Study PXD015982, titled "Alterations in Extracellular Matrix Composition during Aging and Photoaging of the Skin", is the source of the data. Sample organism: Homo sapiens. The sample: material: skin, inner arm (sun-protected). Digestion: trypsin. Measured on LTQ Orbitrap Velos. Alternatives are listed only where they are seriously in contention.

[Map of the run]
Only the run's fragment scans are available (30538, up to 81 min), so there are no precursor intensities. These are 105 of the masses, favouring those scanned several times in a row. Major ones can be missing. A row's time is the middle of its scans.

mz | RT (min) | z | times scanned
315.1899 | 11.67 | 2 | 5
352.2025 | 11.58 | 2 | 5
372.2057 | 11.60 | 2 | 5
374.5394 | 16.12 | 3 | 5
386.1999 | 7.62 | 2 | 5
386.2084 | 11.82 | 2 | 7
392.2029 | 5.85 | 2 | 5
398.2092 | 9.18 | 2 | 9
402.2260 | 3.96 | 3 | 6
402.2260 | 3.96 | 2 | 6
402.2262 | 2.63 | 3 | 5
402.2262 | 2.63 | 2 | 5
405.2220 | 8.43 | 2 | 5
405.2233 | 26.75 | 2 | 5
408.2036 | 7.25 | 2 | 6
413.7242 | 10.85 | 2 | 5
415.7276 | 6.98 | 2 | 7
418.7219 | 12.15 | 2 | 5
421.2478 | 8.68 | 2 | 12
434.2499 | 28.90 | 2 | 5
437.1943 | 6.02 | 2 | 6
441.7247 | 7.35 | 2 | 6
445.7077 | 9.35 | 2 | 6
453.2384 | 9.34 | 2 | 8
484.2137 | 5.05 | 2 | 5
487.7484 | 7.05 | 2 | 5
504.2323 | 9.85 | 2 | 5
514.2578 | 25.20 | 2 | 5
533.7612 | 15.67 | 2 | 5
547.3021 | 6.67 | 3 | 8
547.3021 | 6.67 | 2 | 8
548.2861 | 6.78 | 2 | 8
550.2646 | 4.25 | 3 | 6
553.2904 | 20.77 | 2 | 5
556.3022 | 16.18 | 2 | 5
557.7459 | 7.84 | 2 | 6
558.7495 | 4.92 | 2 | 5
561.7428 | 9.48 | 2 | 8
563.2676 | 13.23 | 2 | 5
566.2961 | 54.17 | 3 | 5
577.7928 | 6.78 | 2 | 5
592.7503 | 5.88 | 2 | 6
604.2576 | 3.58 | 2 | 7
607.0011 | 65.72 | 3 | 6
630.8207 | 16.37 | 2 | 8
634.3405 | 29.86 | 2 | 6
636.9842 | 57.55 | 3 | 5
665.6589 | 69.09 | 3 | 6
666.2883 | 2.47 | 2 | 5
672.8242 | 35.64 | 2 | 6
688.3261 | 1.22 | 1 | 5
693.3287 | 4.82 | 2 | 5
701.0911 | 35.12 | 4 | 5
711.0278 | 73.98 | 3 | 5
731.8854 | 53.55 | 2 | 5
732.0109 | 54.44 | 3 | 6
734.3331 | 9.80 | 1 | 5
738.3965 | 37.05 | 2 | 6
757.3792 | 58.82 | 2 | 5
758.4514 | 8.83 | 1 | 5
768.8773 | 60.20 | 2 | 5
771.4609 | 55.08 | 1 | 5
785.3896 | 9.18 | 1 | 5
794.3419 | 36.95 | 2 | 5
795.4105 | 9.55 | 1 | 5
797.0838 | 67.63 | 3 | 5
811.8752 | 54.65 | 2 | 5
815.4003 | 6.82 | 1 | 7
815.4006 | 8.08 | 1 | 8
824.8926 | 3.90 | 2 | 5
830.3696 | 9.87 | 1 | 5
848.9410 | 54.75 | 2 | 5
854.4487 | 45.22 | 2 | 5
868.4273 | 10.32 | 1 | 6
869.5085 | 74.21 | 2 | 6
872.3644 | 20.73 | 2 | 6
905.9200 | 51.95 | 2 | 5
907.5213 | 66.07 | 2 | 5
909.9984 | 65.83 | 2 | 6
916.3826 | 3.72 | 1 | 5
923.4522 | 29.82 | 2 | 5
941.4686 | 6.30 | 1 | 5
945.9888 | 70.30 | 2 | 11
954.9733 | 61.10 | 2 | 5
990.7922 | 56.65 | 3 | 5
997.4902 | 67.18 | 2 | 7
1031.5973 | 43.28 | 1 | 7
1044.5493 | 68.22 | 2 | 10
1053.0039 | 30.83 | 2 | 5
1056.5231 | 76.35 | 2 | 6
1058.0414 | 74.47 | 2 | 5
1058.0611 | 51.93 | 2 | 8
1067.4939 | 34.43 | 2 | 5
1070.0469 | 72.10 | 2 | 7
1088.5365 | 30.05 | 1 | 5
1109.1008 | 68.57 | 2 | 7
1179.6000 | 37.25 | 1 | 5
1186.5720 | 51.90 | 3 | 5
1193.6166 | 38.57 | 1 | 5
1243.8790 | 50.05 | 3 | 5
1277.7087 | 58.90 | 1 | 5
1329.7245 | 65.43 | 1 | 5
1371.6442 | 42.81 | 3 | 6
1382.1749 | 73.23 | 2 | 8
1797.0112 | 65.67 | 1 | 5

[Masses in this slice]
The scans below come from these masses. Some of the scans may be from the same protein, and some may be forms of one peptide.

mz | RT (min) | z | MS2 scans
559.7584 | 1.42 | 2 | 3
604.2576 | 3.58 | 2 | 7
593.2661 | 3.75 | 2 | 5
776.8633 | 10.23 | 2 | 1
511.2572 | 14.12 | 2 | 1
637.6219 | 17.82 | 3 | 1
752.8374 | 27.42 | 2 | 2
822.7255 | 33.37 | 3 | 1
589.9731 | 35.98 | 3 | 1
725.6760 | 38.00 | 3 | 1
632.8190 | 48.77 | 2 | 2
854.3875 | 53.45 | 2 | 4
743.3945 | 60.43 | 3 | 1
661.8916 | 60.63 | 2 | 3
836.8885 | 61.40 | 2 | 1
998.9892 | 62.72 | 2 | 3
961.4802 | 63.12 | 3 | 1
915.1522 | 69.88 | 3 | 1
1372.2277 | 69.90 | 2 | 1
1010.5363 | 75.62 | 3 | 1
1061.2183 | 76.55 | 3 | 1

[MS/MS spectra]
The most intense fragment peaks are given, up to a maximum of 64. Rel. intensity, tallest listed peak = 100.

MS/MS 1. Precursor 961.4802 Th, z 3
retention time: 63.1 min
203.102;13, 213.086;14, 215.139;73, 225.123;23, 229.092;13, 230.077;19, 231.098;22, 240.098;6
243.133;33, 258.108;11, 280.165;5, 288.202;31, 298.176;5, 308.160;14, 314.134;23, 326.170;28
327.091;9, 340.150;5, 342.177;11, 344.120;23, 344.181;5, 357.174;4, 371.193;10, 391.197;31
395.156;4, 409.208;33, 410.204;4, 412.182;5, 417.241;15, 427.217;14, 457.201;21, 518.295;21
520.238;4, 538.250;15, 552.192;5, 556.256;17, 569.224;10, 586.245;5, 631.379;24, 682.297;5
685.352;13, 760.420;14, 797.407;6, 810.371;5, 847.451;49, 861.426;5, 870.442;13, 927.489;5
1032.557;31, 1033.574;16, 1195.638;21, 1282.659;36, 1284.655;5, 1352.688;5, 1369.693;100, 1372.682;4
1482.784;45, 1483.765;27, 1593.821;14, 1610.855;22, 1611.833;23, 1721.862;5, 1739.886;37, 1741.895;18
Fragment ions: 288.202 y2, 417.241 y3, 518.295 y4, 631.379 y5, 760.420 y6, 847.451 y7, 1032.557 y8, 1195.638 y9, 1282.659 y10, 1369.693 y11, 685.352 y11^2, 1482.784 y12, 1610.855 y13, 1739.886 y14, 870.442 y14^2, 243.133 b2, 344.181 b3, 1593.821 y13-NH3, 797.407 y13-NH3^2, 1721.862 y14-H2O, 861.426 y14-H2O^2, 225.123 b2-H2O, 326.170 b3-H2O, 427.217 b4-H2O, 556.256 b5-H2O, 215.139 a2, 203.102 int(TT), 213.086 int(TE-H2O), 229.092 int(NN), 230.077 int(DN), 231.098 int(TE), 240.098 int(EQ-H2O), 258.108 int(EQ), 342.177 int(NNI), 344.120 int(DNN), 357.174 int(NIE), 371.193 int(IEQ), 457.201 int(IDNN)
Assignment: ELTTEIDNNIEQISSYK[Carbamidomethyl]SEITELR (prob. 90%)

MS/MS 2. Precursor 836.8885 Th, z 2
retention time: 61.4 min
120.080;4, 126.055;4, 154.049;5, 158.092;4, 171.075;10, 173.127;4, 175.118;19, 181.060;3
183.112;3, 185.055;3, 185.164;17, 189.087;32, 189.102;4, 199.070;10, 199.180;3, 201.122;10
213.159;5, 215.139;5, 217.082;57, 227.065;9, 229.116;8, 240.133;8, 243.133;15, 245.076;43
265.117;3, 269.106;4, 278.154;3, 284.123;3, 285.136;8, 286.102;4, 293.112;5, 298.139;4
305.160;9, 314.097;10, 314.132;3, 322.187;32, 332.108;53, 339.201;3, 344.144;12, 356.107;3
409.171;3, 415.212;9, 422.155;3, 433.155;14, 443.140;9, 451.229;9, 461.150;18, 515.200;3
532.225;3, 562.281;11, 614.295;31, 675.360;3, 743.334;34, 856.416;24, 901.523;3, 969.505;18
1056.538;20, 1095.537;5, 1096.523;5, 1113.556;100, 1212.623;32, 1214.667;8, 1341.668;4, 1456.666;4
Fragment ions: 175.118 y1, 322.187 y2, 451.229 y3, 614.295 y4, 743.334 y5, 856.416 y6, 969.505 y7, 1056.538 y8, 1113.556 y9, 1212.623 y10, 1341.668 y11, 217.082 b2, 332.108 b3, 461.150 b4, 158.092 y1-NH3, 305.160 y2-NH3, 1095.537 y9-H2O, 1096.523 y9-NH3, 199.070 b2-H2O, 314.097 b3-H2O, 443.140 b4-H2O, 189.087 a2, 433.155 a4, 173.127 int(SL-CO), 183.112 int(SL-H2O), 201.122 int(SL), 215.139 int(IE-CO), 227.065 int(ED-H2O), 229.116 int(EV), 243.133 int(IE), 245.076 int(ED), 265.117 int(EY-CO), 293.112 int(EY), 344.144 int(DEV), 422.155 int(EYE), 120.080 immonium F
Assignment: SEDEVGSLIEYEFR (prob. 99%)

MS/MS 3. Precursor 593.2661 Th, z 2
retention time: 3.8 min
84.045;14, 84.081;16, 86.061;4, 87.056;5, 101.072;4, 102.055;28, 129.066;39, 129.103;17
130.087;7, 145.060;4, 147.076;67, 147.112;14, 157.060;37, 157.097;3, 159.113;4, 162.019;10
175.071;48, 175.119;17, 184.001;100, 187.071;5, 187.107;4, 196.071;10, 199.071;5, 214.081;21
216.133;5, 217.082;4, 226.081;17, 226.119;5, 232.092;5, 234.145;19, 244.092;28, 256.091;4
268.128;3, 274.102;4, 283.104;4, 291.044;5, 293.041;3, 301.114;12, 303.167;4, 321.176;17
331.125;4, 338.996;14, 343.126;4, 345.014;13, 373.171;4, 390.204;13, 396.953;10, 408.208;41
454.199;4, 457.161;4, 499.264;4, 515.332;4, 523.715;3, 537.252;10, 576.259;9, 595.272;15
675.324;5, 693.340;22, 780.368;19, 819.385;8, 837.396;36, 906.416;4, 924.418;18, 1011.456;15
Fragment ions: 147.112 y1, 234.145 y2, 321.176 y3, 408.208 y4, 537.252 y5, 693.340 y7, 780.368 y8, 837.396 y9, 924.418 y10, 1011.456 y11, 175.071 b2, 129.103 y1-H2O, 130.087 y1-NH3, 216.133 y2-H2O, 303.167 y3-H2O, 576.259 y6-H2O, 675.324 y7-H2O, 819.385 y9-H2O, 906.416 y10-H2O, 454.199 y10-NH3^2, 157.060 b2-H2O, 244.092 b3-H2O, 331.125 b4-H2O, 147.076 a2, 145.060 int(SG), 157.097 int(VG), 159.113 int(SV-CO), 187.071 int(GE), 187.107 int(SV), 199.071 int(ES-H2O), 214.081 int(SSG-H2O), 217.082 int(ES), 232.092 int(SSG), 256.091 int(GES-H2O), 274.102 int(GES), 373.171 int(SVGE), 84.045 immonium E-H2O, 84.081 immonium K-NH3, 102.055 immonium E
Assignment: SSSSGSVGESSSK (prob. 99%)

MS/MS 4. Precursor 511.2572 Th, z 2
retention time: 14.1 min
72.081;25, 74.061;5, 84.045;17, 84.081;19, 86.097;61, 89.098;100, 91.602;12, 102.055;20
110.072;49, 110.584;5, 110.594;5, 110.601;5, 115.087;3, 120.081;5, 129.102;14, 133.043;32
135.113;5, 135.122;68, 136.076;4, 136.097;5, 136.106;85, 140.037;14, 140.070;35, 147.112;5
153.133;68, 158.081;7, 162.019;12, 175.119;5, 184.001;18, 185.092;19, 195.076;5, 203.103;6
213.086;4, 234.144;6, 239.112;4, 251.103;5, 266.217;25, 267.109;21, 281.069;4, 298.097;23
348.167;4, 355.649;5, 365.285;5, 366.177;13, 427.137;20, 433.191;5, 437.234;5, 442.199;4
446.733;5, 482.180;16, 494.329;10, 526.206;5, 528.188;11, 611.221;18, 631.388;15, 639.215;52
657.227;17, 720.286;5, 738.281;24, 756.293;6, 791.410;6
Fragment ions: none made
Assignment: none found

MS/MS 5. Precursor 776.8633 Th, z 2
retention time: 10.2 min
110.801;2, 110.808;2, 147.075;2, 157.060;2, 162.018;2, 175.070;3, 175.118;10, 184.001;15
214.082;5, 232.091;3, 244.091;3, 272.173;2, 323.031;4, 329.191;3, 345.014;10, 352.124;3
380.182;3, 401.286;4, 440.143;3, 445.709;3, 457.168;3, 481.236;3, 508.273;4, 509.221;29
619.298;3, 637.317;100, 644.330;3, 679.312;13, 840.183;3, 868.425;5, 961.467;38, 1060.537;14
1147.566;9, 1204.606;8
Relative to scan 3, the neutral mass is about 367.19 Da heavier. Shared peaks include scan 3's b2. Shifted by that mass: scan 3's y7 to 1060.537 (y10 here), y8 to 1147.566 (y11 here).
Fragment ions: 175.118 y1, 272.173 y2, 329.191 y3, 961.467 y9, 481.236 y9^2, 1060.537 y10, 1147.566 y11, 175.070 b2, 157.060 b2-H2O, 244.091 b3-H2O, 147.075 a2, 214.082 int(SSG-H2O), 232.091 int(SSG)
Assignment: SSSSGSVGESSSK[Carbamidomethyl]GPR (prob. 70%); something unlisted (prob. 30%)

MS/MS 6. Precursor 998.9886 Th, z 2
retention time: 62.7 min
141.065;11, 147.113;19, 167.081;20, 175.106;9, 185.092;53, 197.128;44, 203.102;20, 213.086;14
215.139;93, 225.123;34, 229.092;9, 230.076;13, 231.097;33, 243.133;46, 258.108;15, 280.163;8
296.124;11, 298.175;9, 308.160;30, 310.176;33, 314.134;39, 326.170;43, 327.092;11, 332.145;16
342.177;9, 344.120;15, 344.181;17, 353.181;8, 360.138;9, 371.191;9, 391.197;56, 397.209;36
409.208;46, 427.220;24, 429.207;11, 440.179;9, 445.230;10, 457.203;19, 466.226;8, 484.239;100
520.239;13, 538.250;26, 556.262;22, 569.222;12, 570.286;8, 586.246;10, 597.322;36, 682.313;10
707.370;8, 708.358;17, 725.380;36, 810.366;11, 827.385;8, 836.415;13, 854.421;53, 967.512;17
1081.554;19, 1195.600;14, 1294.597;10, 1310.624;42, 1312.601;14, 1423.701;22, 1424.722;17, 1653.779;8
Against scan 1, this peptide measures about 885.46 Da lighter. The peaks in common include scan 1's b2 and b3. Moved by the same mass: that scan's y9 to 310.176 (y2 here), y10 to 397.209 (y3 here), y11 to 484.239 (y4 here), y12 to 597.322 (y5 here), y14 to 854.421 (y7 here).
Fragment ions: 147.113 y1, 310.176 y2, 397.209 y3, 484.239 y4, 597.322 y5, 725.380 y6, 854.421 y7, 967.512 y8, 1081.554 y9, 1195.600 y10, 1310.624 y11, 1423.701 y12, 1653.779 y14, 243.133 b2, 344.181 b3, 445.230 b4, 466.226 y4-H2O, 707.370 y6-H2O, 708.358 y6-NH3, 836.415 y7-H2O, 225.123 b2-H2O, 326.170 b3-H2O, 427.220 b4-H2O, 556.262 b5-H2O, 215.139 a2, 175.106 int(TT-CO), 185.092 int(TT-H2O), 203.102 int(TT), 213.086 int(TE-H2O), 229.092 int(NN), 230.076 int(DN), 231.097 int(TE), 258.108 int(EQ), 314.134 int(TTE-H2O), 332.145 int(TTE), 342.177 int(NNI), 344.120 int(DNN), 353.181 int(IEQ-H2O), 371.191 int(IEQ), 457.203 int(IDNN)
Assignment: ELTTEIDNNIEQISSYK (prob. 99%)

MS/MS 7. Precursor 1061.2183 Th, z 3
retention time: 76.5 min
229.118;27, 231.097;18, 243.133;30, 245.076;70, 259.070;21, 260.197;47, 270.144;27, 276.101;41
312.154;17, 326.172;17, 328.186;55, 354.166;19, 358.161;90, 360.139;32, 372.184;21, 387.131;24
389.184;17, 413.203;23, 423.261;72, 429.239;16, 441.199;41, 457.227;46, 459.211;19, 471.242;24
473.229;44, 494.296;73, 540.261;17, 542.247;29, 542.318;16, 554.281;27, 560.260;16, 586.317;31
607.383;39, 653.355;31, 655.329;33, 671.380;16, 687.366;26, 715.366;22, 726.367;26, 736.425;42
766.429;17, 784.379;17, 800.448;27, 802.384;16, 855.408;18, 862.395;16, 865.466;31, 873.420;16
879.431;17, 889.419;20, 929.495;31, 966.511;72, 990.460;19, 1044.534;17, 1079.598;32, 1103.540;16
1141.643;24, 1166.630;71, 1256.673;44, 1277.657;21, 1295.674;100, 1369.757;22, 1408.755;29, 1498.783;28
Fragment ions: 260.197 y2, 423.261 y3, 494.296 y4, 607.383 y5, 736.425 y6, 865.466 y7, 966.511 y8, 1079.598 y9, 1166.630 y10, 1295.674 y11, 1408.755 y12, 328.186 b3, 457.227 b4, 1141.643 b10, 1256.673 b11, 1369.757 b12, 1498.783 b13, 1277.657 y11-H2O, 653.355 b6-H2O, 766.429 b7-H2O, 229.118 int(LD), 231.097 int(TE), 243.133 int(EL), 245.076 int(DE), 276.101 int(M[Oxidation]Q), 358.161 int(LDE), 360.139 int(TEE), 389.184 int(M[Oxidation]QI), 459.211 int(DELT), 471.242 int(LDEL)
Assignment: VLDELTLTK[Carbamidomethyl]ADLEM[Oxidation]QIESLTEELAYLK (prob. 70%); something unlisted (prob. 30%)

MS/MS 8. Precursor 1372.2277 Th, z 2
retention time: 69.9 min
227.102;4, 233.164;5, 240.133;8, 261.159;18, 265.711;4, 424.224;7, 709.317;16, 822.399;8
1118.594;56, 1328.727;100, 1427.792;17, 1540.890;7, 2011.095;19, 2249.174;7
Fragment ions: 1118.594 y10, 1328.727 y12, 1427.792 y13, 1540.890 y14, 2249.174 y22, 261.159 b2, 424.224 b3, 233.164 a2, 227.102 int(PE), 240.133 int(APA)
Assignment: LFYAPAAGGPEELVPIPGNTNYAILR (prob. 90%)

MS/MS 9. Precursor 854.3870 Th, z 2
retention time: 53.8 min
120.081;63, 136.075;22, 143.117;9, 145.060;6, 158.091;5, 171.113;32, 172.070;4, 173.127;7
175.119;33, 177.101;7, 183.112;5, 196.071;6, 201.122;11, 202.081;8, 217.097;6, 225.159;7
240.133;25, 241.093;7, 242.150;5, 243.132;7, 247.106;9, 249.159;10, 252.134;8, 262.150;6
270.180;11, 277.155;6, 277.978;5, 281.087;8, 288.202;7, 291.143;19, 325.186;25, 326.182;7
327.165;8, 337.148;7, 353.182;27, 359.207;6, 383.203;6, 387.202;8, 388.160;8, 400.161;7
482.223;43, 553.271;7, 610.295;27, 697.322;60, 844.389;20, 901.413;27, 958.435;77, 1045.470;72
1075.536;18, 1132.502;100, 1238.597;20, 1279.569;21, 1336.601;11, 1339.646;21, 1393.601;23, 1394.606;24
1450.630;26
Fragment ions: 175.119 y1, 262.150 y2, 553.271 y5, 610.295 y6, 697.322 y7, 844.389 y8, 901.413 y9, 958.435 y10, 1045.470 y11, 1132.502 y12, 1279.569 y13, 1336.601 y14, 1393.601 y15, 1450.630 y16, 145.060 b2, 158.091 y1-NH3, 240.133 b3-H2O, 143.117 int(LG-CO), 171.113 int(LG), 172.070 int(GGG), 173.127 int(SL-CO), 183.112 int(SL-H2O), 201.122 int(SL), 202.081 int(SGG), 120.081 immonium F, 1394.606 y15 M+1
Assignment: GSLGGGFSSGGFSGGSFSR (prob. 99%)

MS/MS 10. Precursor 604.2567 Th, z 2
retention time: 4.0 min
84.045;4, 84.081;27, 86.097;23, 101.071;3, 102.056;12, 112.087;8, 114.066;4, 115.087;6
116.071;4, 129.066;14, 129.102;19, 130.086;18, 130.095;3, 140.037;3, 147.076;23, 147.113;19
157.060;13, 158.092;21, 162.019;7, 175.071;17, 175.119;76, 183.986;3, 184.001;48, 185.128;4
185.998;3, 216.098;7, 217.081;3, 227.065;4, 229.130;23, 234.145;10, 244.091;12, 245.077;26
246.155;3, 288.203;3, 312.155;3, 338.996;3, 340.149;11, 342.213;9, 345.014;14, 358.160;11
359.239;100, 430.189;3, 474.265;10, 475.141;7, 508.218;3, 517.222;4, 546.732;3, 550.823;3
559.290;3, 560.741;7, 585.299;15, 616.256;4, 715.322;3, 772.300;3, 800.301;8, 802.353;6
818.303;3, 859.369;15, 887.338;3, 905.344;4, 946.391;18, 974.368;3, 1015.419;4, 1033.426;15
Relative to scan 3, this peptide measures about 21.98 Da heavier. The peaks in common include scan 3's b2, y1 and y2. Shifted by that mass: that scan's y7 to 715.322, y8 to 802.353, y9 to 859.369, y10 to 946.391, y11 to 1033.426.
Fragment ions: 147.113 y1, 234.145 y2, 616.256 y6, 715.322 y7, 358.160 y7^2, 802.353 y8, 859.369 y9, 430.189 y9^2, 946.391 y10, 1033.426 y11, 517.222 y11^2, 560.741 y12^2, 175.071 b2, 800.301 b9, 887.338 b10, 974.368 b11, 129.102 y1-H2O, 130.086 y1-NH3, 1015.419 y11-H2O, 508.218 y11-H2O^2, 157.060 b2-H2O, 244.091 b3-H2O, 147.076 a2, 84.081 immonium K-NH3
Assignment: SSSSGSVGESSSK with a sodium ion in place of a proton (+21.982 Da); the site is not settled (prob. 90%)

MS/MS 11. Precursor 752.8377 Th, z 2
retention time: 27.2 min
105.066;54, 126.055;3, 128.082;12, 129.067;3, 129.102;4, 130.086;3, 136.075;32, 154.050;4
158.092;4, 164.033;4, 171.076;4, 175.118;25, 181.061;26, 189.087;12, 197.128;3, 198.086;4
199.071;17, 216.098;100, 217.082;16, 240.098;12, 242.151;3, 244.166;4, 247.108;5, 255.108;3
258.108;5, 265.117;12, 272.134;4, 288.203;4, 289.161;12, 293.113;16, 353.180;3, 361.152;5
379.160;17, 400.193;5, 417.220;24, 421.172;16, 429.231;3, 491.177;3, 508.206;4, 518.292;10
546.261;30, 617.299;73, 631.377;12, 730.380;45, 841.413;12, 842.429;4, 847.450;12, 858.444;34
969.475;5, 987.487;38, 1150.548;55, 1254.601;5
Fragment ions: 175.118 y1, 288.203 y2, 858.444 y6, 987.487 y7, 129.067 b2, 216.098 b3, 158.092 y1-NH3, 841.413 y6-NH3, 969.475 y7-H2O, 198.086 b3-H2O, 136.075 immonium Y
Assignment: GASEDGEYFLM[Oxidation]IR via the M+1 peak (prob. 90%)

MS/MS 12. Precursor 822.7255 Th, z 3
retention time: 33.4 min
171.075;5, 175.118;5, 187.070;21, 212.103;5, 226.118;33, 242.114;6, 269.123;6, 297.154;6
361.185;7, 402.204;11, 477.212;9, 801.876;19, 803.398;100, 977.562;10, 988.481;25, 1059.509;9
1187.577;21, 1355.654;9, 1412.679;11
Fragment ions: none made
Assignment: unknown

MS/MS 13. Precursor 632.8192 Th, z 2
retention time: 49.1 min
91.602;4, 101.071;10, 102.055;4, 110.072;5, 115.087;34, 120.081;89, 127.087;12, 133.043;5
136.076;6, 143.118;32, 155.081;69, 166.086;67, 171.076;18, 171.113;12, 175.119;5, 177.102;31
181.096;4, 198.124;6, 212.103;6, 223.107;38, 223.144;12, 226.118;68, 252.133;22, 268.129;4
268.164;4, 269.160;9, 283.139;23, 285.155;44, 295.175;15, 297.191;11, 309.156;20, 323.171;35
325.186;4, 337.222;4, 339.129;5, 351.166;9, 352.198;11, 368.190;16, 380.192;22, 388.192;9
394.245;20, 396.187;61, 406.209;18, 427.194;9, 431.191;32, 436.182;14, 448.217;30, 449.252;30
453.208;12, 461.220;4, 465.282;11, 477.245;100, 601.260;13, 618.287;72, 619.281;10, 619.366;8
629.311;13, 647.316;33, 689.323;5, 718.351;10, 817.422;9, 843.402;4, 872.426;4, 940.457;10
Fragment ions: 175.119 y1, 448.217 y4, 689.323 y6, 843.402 y8, 940.457 y9, 171.113 b2, 268.164 b3, 325.186 b4, 817.422 b9, 431.191 y4-NH3, 143.118 a2, 297.191 a4, 101.071 immonium Q, 102.055 immonium E
Assignment: GLPGPPGP[Oxidation]QGESR (prob. 25%); GLPGPP[Oxidation]GPQGESR (prob. 15%); something unlisted (prob. 60%)
Localization is not certain.

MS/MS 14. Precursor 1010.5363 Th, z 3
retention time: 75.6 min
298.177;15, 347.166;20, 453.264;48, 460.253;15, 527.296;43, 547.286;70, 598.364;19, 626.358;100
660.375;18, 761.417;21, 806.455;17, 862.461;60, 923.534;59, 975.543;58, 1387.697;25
Fragment ions: 347.166 y3, 460.253 y4, 547.286 y5, 660.375 y6, 761.417 y7, 862.461 y8, 975.543 y9, 527.296 b4, 626.358 b5, 923.534 b8, 806.455 b7-H2O, 453.264 b8-H2O^2, 598.364 a5, 298.177 int(VPT)
Assignment: [Carbamidomethyl]-KQNVVPTVLALGSDVDM[Oxidation]DVLTTLSLGDR (prob. 25%); K[Carbamidomethyl]QNVVPTVLALGSDVDM[Oxidation]DVLTTLSLGDR (prob. 15%); something unlisted (prob. 60%)
Localization is not certain.

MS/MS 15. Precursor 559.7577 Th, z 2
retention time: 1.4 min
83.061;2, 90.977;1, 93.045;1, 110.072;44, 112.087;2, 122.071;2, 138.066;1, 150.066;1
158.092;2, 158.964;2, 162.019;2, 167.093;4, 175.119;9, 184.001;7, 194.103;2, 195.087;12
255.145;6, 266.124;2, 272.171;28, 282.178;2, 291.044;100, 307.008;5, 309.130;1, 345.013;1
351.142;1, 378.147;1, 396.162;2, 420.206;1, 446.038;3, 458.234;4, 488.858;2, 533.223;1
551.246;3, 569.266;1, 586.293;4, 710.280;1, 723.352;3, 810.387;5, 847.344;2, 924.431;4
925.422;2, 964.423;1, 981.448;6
Fragment ions: 175.119 y1, 272.171 y2, 458.234 y4, 586.293 y5, 723.352 y6, 810.387 y7, 924.431 y8, 981.448 y9, 195.087 b2, 309.130 b3, 396.162 b4, 533.223 b5, 847.344 b8, 158.092 y1-NH3, 255.145 y2-NH3, 569.266 y5-NH3, 964.423 y9-NH3, 378.147 b4-H2O, 351.142 b7-NH3^2, 167.093 a2, 551.246 parent-NH3^2, 266.124 int(HQ), 110.072 immonium H, 112.087 immonium R-NH3
Assignment: HGNSHQGEPR (prob. 99%)

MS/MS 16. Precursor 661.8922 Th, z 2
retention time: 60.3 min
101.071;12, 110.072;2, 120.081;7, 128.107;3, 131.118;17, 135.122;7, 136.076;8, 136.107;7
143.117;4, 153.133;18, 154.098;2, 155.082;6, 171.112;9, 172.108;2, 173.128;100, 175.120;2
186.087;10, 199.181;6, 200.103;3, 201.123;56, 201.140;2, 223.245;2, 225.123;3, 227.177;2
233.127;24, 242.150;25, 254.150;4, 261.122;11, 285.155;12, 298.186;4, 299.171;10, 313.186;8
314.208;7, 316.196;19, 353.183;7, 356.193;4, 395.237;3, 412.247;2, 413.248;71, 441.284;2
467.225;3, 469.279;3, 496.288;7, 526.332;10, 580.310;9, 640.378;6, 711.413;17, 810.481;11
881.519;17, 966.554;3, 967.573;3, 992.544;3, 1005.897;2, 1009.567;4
Fragment ions: 153.133 y1, 316.196 y2, 413.248 y3, 526.332 y4, 640.378 y5, 711.413 y6, 810.481 y7, 881.519 y8, 1009.567 y9, 201.123 b2, 314.208 b3, 135.122 y1-H2O, 136.107 y1-NH3, 298.186 y2-H2O, 299.171 y2-NH3, 395.237 y3-H2O, 992.544 y9-NH3, 173.128 a2, 143.117 int(AV-CO), 171.112 int(AV), 172.108 int(QA-CO), 186.087 int(AN), 199.181 int(LL-CO), 200.103 int(QA), 227.177 int(LL), 233.127 int(PY-CO), 242.150 int(LQ), 261.122 int(PY), 285.155 int(VAN), 313.186 int(LQA), 356.193 int(AVAN), 101.071 immonium Q, 136.076 immonium Y
Assignment: SLLQAVANLPYK[Label:13C(6)] (prob. 99%)

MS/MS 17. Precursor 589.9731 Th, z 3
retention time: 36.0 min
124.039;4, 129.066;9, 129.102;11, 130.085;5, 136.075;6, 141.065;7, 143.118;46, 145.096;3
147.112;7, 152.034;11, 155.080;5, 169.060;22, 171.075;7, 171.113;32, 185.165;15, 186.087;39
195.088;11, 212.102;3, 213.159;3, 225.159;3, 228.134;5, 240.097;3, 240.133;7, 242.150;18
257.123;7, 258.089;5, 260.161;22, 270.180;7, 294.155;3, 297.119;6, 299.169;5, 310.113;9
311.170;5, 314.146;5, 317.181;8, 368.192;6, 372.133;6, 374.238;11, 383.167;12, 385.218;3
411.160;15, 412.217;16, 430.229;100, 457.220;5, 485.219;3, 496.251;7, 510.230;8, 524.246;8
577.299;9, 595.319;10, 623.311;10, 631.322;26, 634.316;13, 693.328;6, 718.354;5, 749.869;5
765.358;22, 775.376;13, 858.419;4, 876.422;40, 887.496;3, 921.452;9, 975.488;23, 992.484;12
Fragment ions: 147.112 y1, 374.238 y4, 631.322 y6, 718.354 y7, 775.376 y8, 876.422 y9, 975.488 y10, 693.328 y14^2, 749.869 y15^2, 171.113 b2, 270.180 b3, 129.102 y1-H2O, 130.085 y1-NH3, 858.419 y9-H2O, 143.118 a2, 228.134 int(GGI), 294.155 int(GHV), 310.113 int(DGH), 372.133 int(PC[Carbamidomethyl]GG), 411.160 int(TDGH), 485.219 int(PC[Carbamidomethyl]GGI)
Assignment: AVVITDGHVTGSPC[Carbamidomethyl]GGIK (prob. 99%)

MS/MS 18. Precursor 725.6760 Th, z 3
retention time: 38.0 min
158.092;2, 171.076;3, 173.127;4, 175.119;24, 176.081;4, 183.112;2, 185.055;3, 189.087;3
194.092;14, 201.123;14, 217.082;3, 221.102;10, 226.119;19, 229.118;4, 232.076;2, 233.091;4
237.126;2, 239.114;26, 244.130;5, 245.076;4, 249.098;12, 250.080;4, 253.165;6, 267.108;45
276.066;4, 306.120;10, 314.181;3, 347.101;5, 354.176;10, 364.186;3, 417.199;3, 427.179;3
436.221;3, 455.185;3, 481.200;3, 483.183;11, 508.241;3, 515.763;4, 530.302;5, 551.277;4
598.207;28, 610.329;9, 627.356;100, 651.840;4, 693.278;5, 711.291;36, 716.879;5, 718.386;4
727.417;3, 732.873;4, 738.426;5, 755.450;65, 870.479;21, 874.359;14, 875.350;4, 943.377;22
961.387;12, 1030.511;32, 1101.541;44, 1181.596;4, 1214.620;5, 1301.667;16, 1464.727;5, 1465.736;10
Fragment ions: 175.119 y1, 530.302 y4, 627.356 y5, 314.181 y5^2, 755.450 y6, 870.479 y7, 1030.511 y8, 515.763 y8^2, 1101.541 y9, 551.277 y9^2, 1214.620 y10, 1301.667 y11, 1464.727 y12, 732.873 y12^2, 267.108 b2, 483.183 b4, 598.207 b5, 711.291 b6, 874.359 b7, 961.387 b8, 481.200 b8^2, 158.092 y1-NH3, 610.329 y5-NH3, 738.426 y6-NH3, 249.098 b2-H2O, 233.091 b4-H2O^2, 693.278 b6-H2O, 943.377 b8-H2O, 239.114 a2, 455.185 a4, 173.127 int(SI-CO), 183.112 int(SI-H2O), 189.087 int(ES-CO), 201.123 int(SI), 217.082 int(ES), 226.119 int(PQ), 229.118 int(N[Deamidated]L), 232.076 int(AC[Carbamidomethyl]), 244.130 int(DK), 245.076 int(EN[Deamidated]), 276.066 int(C[Carbamidomethyl]D), 347.101 int(AC[Carbamidomethyl]D), 354.176 int(PQQ), 364.186 int(LYS)
Assignment: HESEN[Deamidated]LYSIAC[Carbamidomethyl]DKPQQVR (prob. 99%)

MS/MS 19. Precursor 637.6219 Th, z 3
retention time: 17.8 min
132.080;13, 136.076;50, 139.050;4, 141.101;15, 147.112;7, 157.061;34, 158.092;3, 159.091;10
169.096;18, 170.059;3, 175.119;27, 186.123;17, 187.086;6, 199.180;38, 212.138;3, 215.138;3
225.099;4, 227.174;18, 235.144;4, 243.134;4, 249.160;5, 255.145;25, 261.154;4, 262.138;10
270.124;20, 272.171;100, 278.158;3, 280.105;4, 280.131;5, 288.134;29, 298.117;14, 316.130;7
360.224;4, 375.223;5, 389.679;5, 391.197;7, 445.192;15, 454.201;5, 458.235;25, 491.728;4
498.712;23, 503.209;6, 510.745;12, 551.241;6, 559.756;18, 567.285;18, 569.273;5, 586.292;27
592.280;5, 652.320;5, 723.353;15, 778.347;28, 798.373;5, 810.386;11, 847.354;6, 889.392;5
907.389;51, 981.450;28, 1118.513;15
Against scan 15, the neutral mass is about 792.34 Da heavier. Shared peaks include that scan's y1, y2, y4, y5, y6, y7 and y9.
Fragment ions: 175.119 y1, 272.171 y2, 458.235 y4, 586.292 y5, 723.353 y6, 810.386 y7, 981.450 y9, 1118.513 y10, 559.756 y10^2, 652.320 y11^2, 798.373 y13^2, 316.130 b2, 551.241 b8^2, 158.092 y1-NH3, 255.145 y2-NH3, 569.273 y5-NH3, 907.389 y8-NH3, 454.201 y8-NH3^2, 298.117 b2-H2O, 288.134 a2, 225.099 int(SH), 136.076 immonium Y, 159.091 immonium W
Assignment: EWYEK[Carbamidomethyl]HGNSHQGEPR (prob. 75%); something unlisted (prob. 25%)

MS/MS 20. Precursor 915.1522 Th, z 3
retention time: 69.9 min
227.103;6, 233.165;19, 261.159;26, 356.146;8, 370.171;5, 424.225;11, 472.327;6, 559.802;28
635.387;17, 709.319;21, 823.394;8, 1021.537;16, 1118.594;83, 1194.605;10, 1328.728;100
Same neutral mass as scan 8, in a different charge state and at about the same time. The peaks in common include scan 8's b2, b3, y10 and y12.
Fragment ions: 472.327 y4, 635.387 y5, 1021.537 y9, 1118.594 y10, 559.802 y10^2, 1328.728 y12, 261.159 b2, 424.225 b3, 233.165 a2, 227.103 int(PE), 356.146 int(PEE), 370.171 int(PGNT)
Assignment: LFYAPAAGGPEELVPIPGNTNYAILR (prob. 90%)

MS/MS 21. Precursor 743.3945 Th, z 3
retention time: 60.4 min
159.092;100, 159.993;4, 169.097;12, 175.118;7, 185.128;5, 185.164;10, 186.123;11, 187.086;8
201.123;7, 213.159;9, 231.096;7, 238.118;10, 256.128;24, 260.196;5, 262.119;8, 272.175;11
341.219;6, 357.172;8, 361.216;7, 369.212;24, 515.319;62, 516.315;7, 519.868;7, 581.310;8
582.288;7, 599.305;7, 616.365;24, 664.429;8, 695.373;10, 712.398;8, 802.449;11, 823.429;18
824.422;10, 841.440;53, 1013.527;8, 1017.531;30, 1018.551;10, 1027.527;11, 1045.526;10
Fragment ions: 260.196 y2, 515.319 y5, 616.365 y6, 802.449 y7, 1017.531 y10, 357.172 b3, 599.305 b5, 712.398 b6, 841.440 b7, 1027.527 b8, 201.123 y4-NH3^2, 581.310 b5-H2O, 582.288 b5-NH3, 695.373 b6-NH3, 823.429 b7-H2O, 824.422 b7-NH3, 185.128 int(IA), 238.118 int(PSA-H2O), 256.128 int(PSA), 369.212 int(PSAL), 159.092 immonium W
Assignment: [Carbamidomethyl]-EAVKNLEWIAGGTWTPSALK (prob. 50%); EAVK[Carbamidomethyl]NLEWIAGGTWTPSALK (prob. 25%); something unlisted (prob. 25%)
Localization is not certain.

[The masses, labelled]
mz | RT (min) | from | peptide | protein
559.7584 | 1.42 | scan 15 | HGNSHQGEPR | KRT10 (or a close relative)
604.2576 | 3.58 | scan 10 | SSSSGSVGESSSK plus a sodium ion in place of a proton (+21.982 Da), site not determined | KRT10 (or a close relative)
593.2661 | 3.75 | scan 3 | SSSSGSVGESSSK | KRT10 (or a close relative)
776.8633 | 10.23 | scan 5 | SSSSGSVGESSSK[Carbamidomethyl]GPR (uncertain) | KRT10 (or a close relative), if the peptide is right
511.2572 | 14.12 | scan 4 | no label | -
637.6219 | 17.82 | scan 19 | EWYEK[Carbamidomethyl]HGNSHQGEPR (uncertain) | KRT10 (or a close relative), if the peptide is right
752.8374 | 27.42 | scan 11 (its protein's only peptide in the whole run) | GASEDGEYFLM[Oxidation]IR via the M+1 peak | ADAMTS9 (rests on one peptide)
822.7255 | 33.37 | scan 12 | no label | -
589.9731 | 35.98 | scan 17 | AVVITDGHVTGSPC[Carbamidomethyl]GGIK | COL6A2
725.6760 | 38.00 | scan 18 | HESEN[Deamidated]LYSIAC[Carbamidomethyl]DKPQQVR | COL6A2
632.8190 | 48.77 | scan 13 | GLPGPPGP[Oxidation]QGESR (only a guess) | COL12A1, if the peptide is right
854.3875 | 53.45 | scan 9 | GSLGGGFSSGGFSGGSFSR | KRT10 (or a close relative)
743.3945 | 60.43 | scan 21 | [Carbamidomethyl]-EAVKNLEWIAGGTWTPSALK (only a guess) | COL6A2, if the peptide is right
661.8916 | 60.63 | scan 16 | SLLQAVANLPYK[Label:13C(6)] | COL12A1
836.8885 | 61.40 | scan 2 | SEDEVGSLIEYEFR | ITGA6
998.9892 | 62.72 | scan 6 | ELTTEIDNNIEQISSYK | KRT10 (or a close relative)
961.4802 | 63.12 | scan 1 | ELTTEIDNNIEQISSYK[Carbamidomethyl]SEITELR | KRT10 (or a close relative)
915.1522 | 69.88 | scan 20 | LFYAPAAGGPEELVPIPGNTNYAILR | COL12A1
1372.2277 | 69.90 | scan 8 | LFYAPAAGGPEELVPIPGNTNYAILR | COL12A1
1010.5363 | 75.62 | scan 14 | [Carbamidomethyl]-KQNVVPTVLALGSDVDM[Oxidation]DVLTTLSLGDR (only a guess) | COL6A2, if the peptide is right
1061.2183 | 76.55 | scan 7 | VLDELTLTK[Carbamidomethyl]ADLEM[Oxidation]QIESLTEELAYLK (uncertain) | KRT10 (or a close relative), if the peptide is right

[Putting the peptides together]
- Scans 1, 3, 6, 9, 10 and 15: 5 peptides of Keratin, type I cytoskeletal 10 (KRT10, P13645). These scans cover residues 41-59, 185-194, 346-369 and 568-580 of its 584 residues. Scans 5, 7 and 19 may belong here too.
- Scans 8, 16 and 20: 2 peptides of Collagen alpha-1(XII) chain (COL12A1, Q99715). These scans cover residues 1261-1272 and 1876-1901 of its 3063 residues. Scan 13 may belong here too.
- Scans 17 and 18: 2 peptides of Collagen alpha-2(VI) chain (COL6A2, P12110). These scans cover residues 157-174 and 767-784 of its 1019 residues. Scans 14 and 21 may belong here too.